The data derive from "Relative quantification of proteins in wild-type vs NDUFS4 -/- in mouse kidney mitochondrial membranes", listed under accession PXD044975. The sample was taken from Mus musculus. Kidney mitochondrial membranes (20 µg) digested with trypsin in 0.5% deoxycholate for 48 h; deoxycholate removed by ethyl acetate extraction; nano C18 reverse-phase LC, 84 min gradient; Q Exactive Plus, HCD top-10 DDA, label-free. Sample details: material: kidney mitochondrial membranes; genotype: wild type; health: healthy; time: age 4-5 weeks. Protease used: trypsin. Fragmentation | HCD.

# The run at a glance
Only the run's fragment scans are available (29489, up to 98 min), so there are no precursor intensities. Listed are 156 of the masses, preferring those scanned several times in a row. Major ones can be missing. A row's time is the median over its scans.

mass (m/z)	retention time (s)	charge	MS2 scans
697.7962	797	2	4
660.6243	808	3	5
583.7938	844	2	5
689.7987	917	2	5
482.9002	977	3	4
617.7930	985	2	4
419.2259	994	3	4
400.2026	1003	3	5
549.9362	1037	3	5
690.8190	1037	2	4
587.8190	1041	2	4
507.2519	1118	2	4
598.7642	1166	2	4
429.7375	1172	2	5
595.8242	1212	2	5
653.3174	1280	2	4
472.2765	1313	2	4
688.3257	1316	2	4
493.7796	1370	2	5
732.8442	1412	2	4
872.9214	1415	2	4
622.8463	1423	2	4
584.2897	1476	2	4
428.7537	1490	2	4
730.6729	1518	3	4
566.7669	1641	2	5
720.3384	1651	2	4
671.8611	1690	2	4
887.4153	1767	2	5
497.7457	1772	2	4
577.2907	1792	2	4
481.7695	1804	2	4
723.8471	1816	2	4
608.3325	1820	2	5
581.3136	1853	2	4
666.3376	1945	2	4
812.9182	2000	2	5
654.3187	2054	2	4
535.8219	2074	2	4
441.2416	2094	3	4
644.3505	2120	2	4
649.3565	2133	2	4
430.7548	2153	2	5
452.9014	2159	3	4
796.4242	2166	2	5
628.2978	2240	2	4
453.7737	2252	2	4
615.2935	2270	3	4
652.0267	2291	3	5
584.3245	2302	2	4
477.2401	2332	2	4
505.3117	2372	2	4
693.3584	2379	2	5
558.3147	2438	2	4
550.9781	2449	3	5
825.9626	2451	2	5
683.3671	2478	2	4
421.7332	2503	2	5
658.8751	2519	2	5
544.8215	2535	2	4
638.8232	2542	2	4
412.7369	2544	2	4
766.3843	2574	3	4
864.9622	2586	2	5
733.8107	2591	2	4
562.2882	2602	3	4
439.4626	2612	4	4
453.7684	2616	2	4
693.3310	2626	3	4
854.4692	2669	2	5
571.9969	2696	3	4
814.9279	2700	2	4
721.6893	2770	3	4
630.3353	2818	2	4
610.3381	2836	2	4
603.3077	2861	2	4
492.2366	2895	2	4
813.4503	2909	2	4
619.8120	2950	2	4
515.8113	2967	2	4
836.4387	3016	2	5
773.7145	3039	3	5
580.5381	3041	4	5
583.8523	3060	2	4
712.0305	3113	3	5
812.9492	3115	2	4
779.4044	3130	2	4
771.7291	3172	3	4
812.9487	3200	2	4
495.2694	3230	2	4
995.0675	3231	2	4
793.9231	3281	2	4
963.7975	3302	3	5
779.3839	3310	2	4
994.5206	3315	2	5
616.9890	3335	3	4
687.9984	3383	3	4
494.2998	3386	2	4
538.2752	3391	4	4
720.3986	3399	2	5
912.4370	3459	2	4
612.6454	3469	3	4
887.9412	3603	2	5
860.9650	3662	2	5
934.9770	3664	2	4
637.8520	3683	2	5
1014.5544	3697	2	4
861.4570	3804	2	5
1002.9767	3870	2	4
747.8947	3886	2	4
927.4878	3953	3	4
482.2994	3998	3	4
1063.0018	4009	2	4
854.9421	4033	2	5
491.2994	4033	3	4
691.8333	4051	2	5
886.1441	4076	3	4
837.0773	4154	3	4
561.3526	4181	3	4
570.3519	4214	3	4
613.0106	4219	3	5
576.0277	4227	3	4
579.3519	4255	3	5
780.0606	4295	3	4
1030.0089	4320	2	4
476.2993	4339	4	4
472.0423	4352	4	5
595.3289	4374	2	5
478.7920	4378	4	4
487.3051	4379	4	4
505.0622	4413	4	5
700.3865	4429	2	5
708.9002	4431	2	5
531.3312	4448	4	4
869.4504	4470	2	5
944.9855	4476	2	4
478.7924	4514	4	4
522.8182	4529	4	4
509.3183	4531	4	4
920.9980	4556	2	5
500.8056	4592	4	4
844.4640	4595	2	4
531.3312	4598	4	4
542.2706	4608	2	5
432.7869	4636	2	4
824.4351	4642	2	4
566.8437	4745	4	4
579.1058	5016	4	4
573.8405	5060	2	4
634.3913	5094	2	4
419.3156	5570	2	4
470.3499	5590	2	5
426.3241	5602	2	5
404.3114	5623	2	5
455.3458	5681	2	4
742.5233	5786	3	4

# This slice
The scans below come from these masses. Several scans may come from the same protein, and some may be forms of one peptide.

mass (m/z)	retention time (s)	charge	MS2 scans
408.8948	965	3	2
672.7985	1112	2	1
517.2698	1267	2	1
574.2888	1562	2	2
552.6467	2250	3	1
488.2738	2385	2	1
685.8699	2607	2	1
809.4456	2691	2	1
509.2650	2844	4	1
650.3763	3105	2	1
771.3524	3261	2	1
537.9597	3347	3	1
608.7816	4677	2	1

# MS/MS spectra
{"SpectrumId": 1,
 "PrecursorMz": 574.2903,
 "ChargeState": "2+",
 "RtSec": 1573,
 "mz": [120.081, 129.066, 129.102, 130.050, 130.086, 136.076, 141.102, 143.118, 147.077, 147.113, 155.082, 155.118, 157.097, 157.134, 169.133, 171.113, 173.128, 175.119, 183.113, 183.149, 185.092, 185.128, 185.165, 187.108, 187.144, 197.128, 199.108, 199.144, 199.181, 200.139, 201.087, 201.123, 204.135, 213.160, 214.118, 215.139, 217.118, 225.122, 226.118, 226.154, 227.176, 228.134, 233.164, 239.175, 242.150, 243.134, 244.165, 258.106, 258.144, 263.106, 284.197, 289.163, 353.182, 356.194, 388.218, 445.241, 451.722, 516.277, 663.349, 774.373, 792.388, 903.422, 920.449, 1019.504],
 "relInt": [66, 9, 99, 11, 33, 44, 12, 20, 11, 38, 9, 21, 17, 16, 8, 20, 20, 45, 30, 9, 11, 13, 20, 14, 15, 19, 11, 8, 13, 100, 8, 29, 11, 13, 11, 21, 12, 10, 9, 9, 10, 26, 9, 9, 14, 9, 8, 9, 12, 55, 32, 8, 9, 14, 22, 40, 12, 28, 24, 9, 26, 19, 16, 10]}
Assigned peaks:
120.081	immonium F
129.102	y1-H2O
130.086	y1-NH3
147.113	y1
187.108	y2-NH3
200.139	a2
204.135	y2
214.118	y5-H2O++
226.118	int(AGP)
228.134	b2
356.194	b3
388.218	y4
445.241	y5
451.722	y9-H2O++
516.277	y6
663.349	y7
774.373	y8-H2O
792.388	y8
903.422	y9-NH3
920.449	y9
Match: NLQEFAGPSGK
How sure: secure, 99%
Protein: UbiE1 (Tmt1a, Q1XG79)

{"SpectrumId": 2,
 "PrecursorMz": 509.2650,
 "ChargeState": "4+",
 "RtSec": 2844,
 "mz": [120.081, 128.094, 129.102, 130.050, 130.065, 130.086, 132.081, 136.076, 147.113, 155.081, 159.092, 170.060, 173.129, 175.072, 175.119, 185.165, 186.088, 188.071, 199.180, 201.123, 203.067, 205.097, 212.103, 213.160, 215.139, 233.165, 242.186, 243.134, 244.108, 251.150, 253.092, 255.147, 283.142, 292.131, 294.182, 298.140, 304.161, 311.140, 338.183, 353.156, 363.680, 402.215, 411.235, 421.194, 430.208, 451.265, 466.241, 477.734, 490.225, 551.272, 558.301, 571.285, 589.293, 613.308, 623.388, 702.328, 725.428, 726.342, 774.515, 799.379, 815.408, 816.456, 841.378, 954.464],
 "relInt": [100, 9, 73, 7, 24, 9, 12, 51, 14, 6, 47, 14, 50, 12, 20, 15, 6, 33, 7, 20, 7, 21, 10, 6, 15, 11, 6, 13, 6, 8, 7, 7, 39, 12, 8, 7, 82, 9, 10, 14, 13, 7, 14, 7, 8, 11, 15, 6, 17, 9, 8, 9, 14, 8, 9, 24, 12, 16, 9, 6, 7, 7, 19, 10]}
Assigned peaks:
120.081	immonium F
136.076	immonium Y
175.119	y1
185.165	a2
186.088	int(GGA)
212.103	int(PGG)
213.160	b2
283.142	int(PGGA)
304.161	y2
363.680	y6++
421.194	y7++
430.208	int(PGGAF)
477.734	y8++
490.225	y4
551.272	y9++
571.285	y5-H2O
589.293	y5
623.388	b7
841.378	y7
954.464	y8
Match: VLKPGGAFYFIDHVADER
How sure: secure, 99%
Protein: a variant or close relative of UbiE1 (Tmt1a, Q1XG79)

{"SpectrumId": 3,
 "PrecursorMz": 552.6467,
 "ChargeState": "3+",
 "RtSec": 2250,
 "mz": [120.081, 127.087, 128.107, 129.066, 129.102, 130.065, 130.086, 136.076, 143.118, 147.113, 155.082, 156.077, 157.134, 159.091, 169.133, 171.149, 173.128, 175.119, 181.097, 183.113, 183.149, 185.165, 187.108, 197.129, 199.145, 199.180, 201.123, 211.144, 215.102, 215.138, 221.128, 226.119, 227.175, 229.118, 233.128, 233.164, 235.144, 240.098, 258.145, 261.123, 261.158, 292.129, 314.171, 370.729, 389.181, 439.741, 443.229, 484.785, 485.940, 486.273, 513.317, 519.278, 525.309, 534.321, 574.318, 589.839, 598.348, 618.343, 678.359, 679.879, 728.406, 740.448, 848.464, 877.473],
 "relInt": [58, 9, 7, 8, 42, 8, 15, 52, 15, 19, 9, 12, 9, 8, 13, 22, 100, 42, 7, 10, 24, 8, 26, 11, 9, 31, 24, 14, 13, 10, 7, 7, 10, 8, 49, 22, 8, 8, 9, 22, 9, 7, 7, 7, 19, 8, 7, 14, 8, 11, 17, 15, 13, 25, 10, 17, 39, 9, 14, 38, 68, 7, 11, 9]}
Assigned peaks:
136.076	immonium Y
173.128	a2
175.119	y1
183.113	b2-H2O
201.123	b2
370.729	y6++
389.181	int(PYQ)
443.229	b4-H2O
484.785	y8++
485.940	y12+++
486.273	y12+++ isotope
525.309	y9-H2O++
534.321	y9++
589.839	y10-NH3++
598.348	y10++
679.879	y11++
728.406	y12++
740.448	y6
Match: SLPYQVVEVNPVRR
How sure: secure, 99%
Protein: Prostaglandin E synthase 2 (Ptges2, Q8BWM0)

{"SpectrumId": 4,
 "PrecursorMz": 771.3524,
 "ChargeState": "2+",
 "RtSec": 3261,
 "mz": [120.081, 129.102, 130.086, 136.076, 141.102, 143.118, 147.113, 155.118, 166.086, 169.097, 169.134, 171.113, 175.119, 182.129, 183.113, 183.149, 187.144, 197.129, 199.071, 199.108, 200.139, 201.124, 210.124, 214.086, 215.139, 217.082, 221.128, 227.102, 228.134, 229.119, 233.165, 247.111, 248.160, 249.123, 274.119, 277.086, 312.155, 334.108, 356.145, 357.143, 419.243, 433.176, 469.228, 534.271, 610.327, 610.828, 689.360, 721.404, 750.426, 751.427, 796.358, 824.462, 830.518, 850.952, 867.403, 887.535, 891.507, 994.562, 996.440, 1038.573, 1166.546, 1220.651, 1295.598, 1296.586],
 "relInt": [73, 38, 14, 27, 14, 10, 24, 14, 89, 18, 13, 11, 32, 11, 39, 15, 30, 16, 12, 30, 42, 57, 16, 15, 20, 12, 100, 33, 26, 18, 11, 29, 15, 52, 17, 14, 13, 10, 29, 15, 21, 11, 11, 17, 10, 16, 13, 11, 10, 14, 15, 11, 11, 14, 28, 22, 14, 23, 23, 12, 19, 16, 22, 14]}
Assigned peaks:
120.081	immonium F
175.119	y1
183.113	b2-CH4SO
247.111	b2
312.155	b3-CH4SO
334.108	int(M(+15.99)EG)
419.243	y3
433.176	b4
534.271	y4
796.358	y6
867.403	y7
996.440	y8
1166.546	y10
1295.598	y11
Match: VM(+15.99)EGLEAFDDLMR
How sure: secure, 99%
Protein: Prostaglandin E synthase 2 (Ptges2, Q8BWM0)

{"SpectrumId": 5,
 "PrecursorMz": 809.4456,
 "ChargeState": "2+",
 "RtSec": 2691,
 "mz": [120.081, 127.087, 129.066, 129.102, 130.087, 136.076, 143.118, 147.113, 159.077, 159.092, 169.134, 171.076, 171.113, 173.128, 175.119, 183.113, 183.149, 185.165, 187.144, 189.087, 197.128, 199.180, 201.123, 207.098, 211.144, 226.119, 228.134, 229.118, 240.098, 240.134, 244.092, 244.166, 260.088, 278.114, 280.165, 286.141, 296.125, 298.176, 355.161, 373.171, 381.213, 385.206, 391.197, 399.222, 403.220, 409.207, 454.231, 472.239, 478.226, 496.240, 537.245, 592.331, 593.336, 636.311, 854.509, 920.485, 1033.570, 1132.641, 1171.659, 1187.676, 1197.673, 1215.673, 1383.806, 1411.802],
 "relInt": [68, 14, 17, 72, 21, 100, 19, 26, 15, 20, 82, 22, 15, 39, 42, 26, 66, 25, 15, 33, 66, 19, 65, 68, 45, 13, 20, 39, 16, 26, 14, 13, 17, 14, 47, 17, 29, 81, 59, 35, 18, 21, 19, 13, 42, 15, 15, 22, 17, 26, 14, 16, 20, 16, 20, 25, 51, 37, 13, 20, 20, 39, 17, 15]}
Assigned peaks:
136.076	immonium Y
189.087	y2-H2O
201.123	a2
207.098	y2
229.118	b2
260.088	int(DGS)
280.165	int(TPV-H2O)
286.141	b3
298.176	int(TPV)
355.161	b4-H2O
373.171	b4
385.206	y4-H2O
399.222	int(TPVT)
403.220	y4
854.509	b8
920.485	y8
1033.570	y9
1132.641	y10
1187.676	a11
1197.673	b11-H2O
1215.673	b11
1383.806	a13
1411.802	b13
Match: IDGSLVIRPYTPVTS
How sure: secure, 99%
Protein: NADH-cytochrome b5 reductase 1 (Cyb5r1, Q9DB73)

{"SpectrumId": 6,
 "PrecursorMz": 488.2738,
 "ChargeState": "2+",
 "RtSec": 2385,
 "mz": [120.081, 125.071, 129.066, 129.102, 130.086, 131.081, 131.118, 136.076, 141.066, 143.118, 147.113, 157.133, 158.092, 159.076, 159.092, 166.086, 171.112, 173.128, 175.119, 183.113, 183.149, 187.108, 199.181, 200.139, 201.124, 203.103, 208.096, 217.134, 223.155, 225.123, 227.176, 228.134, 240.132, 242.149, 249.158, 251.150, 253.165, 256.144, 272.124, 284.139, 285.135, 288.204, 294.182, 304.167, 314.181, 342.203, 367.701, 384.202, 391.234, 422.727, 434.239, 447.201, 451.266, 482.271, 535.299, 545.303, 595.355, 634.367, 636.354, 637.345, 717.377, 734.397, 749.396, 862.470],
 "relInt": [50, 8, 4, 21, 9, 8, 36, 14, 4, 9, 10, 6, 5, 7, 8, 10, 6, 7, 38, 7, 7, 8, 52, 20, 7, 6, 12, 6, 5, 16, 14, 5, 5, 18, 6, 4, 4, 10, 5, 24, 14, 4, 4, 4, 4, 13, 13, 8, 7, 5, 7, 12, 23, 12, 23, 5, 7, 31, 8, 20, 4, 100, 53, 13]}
Assigned peaks:
136.076	immonium Y
158.092	y1-NH3
159.092	immonium W
175.119	y1
225.123	b2-NH3
242.149	b2
288.204	y2
367.701	y5++
434.239	y3-NH3
447.201	int(PWY)
451.266	y3
637.345	y4
717.377	y5-NH3
734.397	y5
Match: IQPWYLR
How sure: secure, 99%
Protein: Prostaglandin E synthase 2 (Ptges2, Q8BWM0)

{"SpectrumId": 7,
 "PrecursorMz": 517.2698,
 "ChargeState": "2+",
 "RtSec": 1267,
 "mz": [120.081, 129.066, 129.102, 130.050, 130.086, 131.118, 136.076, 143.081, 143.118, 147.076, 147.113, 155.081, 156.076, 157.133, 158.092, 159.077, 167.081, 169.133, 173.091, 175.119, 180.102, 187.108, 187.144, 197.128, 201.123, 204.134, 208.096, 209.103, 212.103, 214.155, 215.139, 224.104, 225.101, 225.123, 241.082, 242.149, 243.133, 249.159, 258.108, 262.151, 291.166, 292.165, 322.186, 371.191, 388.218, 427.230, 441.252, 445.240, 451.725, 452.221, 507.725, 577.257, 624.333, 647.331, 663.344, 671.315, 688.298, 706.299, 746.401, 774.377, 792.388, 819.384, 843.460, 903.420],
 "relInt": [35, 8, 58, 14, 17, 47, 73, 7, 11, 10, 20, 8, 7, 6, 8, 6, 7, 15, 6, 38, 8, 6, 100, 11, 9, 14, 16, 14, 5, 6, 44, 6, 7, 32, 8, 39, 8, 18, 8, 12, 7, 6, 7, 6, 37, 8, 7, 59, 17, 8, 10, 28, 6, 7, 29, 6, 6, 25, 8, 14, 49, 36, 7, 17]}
Compared with scan 1, this peptide measures about 114.04 Da lighter. The peaks in common include that scan's y1, y2, y4, y5, y7 and y8. Moved by the same mass: scan 1's b3 to 242.149 (b2 here).
Assigned peaks:
120.081	immonium F
129.102	y1-H2O
130.086	y1-NH3
147.113	y1
187.108	y2-NH3
204.134	y2
214.155	a2
225.123	b2-NH3
242.149	b2
291.166	y3
371.191	b3
388.218	y4
427.230	y5-H2O
445.240	y5
451.725	y9-H2O++
663.344	y7
774.377	y8-H2O
792.388	y8
903.420	y9-NH3
Match: LQEFAGPSGK
How sure: secure, 99%
Protein: UbiE1 (Tmt1a, Q1XG79)

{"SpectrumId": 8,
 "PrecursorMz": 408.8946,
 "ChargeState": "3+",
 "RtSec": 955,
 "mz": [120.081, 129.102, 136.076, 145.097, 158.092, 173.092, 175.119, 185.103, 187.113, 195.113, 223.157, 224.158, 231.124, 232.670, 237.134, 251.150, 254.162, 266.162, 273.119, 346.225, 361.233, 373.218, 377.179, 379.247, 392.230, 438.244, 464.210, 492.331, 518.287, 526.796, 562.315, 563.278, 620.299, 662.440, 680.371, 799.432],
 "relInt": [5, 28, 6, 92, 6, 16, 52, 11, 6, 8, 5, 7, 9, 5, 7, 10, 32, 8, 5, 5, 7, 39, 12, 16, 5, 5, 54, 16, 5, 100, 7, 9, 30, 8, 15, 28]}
Assigned peaks:
145.097	a2
158.092	y1-NH3
173.092	b2
175.119	y1
187.113	y3++
254.162	int(PR)
373.218	y3
438.244	int(PRPS)
518.287	y9-NH3++
526.796	y9++
562.315	y10++
680.371	int(PRPSLE)
799.432	y7
Match: TAPRPSLEPTR
How sure: secure, 99%
Protein: [Pyruvate dehydrogenase (acetyl-transferring)] kinase isozyme 3, mitochondrial (Pdk3, Q922H2)

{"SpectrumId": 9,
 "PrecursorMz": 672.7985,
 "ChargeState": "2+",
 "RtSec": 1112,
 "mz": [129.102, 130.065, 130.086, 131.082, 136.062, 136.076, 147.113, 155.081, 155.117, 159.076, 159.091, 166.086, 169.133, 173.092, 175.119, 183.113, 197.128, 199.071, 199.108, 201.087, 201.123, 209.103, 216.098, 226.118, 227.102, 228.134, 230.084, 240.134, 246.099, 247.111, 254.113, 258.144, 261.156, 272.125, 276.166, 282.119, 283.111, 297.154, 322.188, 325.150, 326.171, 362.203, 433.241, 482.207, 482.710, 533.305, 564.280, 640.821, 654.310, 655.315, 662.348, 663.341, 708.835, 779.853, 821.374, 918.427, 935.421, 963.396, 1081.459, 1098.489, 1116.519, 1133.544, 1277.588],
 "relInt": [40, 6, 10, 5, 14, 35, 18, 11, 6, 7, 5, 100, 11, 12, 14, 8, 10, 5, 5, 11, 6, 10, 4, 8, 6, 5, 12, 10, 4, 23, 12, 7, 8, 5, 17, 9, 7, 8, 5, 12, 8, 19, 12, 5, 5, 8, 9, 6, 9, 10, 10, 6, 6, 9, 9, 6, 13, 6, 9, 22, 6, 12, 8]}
Assigned peaks:
129.102	y1-H2O
130.086	y1-NH3
136.076	immonium Y
147.113	y1
183.113	b2-CH4SO
247.111	b2
258.144	y2-NH3
362.203	y3
433.241	y4
564.280	y5
821.374	y7
935.421	y8
1081.459	y9-NH3
1098.489	y9
Match: VM(+15.99)YNEQMASQK
How sure: secure, 99%
Protein: UbiE1 (Tmt1a, Q1XG79)

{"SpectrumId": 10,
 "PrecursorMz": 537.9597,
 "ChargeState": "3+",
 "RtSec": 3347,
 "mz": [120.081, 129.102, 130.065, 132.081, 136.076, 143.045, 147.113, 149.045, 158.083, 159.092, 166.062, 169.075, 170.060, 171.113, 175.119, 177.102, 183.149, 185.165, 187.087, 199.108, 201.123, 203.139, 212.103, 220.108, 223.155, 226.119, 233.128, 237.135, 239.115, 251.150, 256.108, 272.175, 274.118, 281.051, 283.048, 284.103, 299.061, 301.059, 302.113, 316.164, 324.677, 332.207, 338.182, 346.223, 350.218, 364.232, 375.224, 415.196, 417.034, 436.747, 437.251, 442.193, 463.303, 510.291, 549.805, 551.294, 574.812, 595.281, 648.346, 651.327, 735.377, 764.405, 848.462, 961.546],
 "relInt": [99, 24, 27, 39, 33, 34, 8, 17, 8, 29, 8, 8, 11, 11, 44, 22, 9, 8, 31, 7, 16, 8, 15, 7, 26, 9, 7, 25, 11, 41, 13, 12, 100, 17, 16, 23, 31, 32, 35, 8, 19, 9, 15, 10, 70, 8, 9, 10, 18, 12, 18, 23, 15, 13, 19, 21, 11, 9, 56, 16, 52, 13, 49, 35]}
Assigned peaks:
136.076	immonium Y
159.092	immonium W
175.119	y1
201.123	int(IS)
212.103	int(PN)
223.155	int(HL-CO)
237.135	int(VH)
251.150	int(HL)
274.118	a2
284.103	b2-H2O
302.113	b2
316.164	y5-NH3++
324.677	y5++
338.182	y2
350.218	int(LVH)
364.232	int(HLI)
415.196	b3
437.251	y3
463.303	int(LVHL)
549.805	y9++
551.294	y4
648.346	y5
651.327	b5
735.377	y6
764.405	b6
848.462	y7
961.546	y8
Match: DWLVHLISPNVYR
How sure: secure, 99%
Protein: Prostaglandin E synthase 2 (Ptges2, Q8BWM0)

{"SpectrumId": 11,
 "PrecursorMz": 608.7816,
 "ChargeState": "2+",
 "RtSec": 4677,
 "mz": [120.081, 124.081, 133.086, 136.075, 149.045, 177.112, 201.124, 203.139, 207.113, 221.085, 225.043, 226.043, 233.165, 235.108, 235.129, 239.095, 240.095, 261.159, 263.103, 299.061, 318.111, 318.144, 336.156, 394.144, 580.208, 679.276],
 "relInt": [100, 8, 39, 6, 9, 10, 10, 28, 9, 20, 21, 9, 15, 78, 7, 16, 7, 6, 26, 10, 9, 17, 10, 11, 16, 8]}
Assigned peaks:
120.081	immonium F
201.124	int(VT)
203.139	y2
233.165	int(FL-CO)
235.108	a2
261.159	int(FL)
263.103	b2
318.111	int(MDA)
318.144	int(TSF-H2O)
336.156	int(TSF)
394.144	b3
580.208	b5
679.276	b6
Match: DFMDAVTSFLA
How sure: secure, 99%
Protein: sn-1-specific diacylglycerol lipase ABHD11 (Abhd11, Q8K4F5)

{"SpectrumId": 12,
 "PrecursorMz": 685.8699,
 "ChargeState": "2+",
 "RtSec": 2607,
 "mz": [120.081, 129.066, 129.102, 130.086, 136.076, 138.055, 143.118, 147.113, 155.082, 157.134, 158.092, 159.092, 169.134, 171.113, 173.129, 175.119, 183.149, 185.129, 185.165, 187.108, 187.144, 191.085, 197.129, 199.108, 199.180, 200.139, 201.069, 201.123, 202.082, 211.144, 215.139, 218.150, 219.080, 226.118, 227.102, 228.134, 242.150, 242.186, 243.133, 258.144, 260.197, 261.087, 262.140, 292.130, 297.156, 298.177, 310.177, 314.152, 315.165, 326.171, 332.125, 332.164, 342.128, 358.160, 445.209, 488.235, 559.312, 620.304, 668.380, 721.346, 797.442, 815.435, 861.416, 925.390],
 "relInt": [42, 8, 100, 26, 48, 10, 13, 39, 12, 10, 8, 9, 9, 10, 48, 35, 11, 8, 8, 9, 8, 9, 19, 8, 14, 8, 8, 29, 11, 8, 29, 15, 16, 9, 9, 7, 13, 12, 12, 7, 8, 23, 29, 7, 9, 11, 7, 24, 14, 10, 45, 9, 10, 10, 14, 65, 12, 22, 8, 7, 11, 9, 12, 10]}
Assigned peaks:
129.102	y1-H2O
130.086	y1-NH3
136.076	immonium Y
147.113	y1
202.082	b2
297.156	b3-H2O
310.177	y2
315.165	b3
815.435	y6
Match: NSLQLTLYQYK
How sure: uncertain, 50%
Protein: Prostaglandin E synthase 2 (Ptges2, Q8BWM0), if the peptide is right

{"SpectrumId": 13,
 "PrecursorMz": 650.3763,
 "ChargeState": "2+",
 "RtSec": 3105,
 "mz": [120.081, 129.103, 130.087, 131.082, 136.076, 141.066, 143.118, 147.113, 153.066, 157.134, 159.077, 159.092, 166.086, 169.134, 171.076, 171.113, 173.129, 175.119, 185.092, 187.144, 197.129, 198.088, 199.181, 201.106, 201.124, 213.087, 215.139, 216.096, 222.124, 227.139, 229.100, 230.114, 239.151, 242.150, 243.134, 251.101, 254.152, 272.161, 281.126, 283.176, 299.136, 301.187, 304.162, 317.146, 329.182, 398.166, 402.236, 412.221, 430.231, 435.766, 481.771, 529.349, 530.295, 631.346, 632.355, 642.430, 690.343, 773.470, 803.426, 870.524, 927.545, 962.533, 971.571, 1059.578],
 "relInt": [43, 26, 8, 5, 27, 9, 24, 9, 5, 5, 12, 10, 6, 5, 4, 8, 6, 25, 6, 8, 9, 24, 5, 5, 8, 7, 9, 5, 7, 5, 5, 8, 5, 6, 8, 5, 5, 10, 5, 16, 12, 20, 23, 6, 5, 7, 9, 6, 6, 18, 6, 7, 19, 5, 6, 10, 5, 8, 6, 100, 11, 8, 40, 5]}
Assigned peaks:
131.082	a2
141.066	b2-H2O
159.077	b2
175.119	y1
198.088	b3-H2O
216.096	b3
254.152	int(TGI-H2O)
272.161	int(TGI)
301.187	a4
329.182	b4
402.236	a5
412.221	b5-H2O
430.231	b5
435.766	y7++
529.349	y4
642.430	y5
773.470	y6
870.524	y7
971.571	y8
Match: GTGITPMLQLIR
How sure: secure, 99%
Protein: NADH-cytochrome b5 reductase 1 (Cyb5r1, Q9DB73) (or a close relative)

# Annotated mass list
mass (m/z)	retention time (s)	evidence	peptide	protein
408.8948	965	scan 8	TAPRPSLEPTR	Pdk3
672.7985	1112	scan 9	VM(+15.99)YNEQMASQK	Tmt1a
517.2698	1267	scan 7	LQEFAGPSGK	Tmt1a
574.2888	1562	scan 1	NLQEFAGPSGK	Tmt1a
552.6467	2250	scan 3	SLPYQVVEVNPVRR	Ptges2
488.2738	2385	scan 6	IQPWYLR	Ptges2
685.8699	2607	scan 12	NSLQLTLYQYK (uncertain)	Ptges2, if the peptide is right
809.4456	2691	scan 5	IDGSLVIRPYTPVTS	Cyb5r1
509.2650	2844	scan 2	VLKPGGAFYFIDHVADER	a variant or close relative of Tmt1a
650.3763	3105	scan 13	GTGITPMLQLIR	Cyb5r1 (or a close relative)
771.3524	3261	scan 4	VM(+15.99)EGLEAFDDLMR	Ptges2
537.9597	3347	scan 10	DWLVHLISPNVYR	Ptges2
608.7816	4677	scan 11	DFMDAVTSFLA	Abhd11

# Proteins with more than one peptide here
- Scans 1, 2, 7 and 9: 4 peptides of UbiE1 (Tmt1a, Q1XG79) or of its close relatives.
- Scans 3, 4, 6 and 10: 4 peptides of Prostaglandin E synthase 2 (Ptges2, Q8BWM0). These scans cover residues 123-136, 239-251, 342-354 and 358-364 of its 384 residues. Scan 12 may belong here too.
- Scans 5 and 13: 2 peptides of NADH-cytochrome b5 reductase 1 (Cyb5r1, Q9DB73). These scans cover residues 89-103 and 185-196 of its 305 residues. 1 of the peptides could also come from a close relative.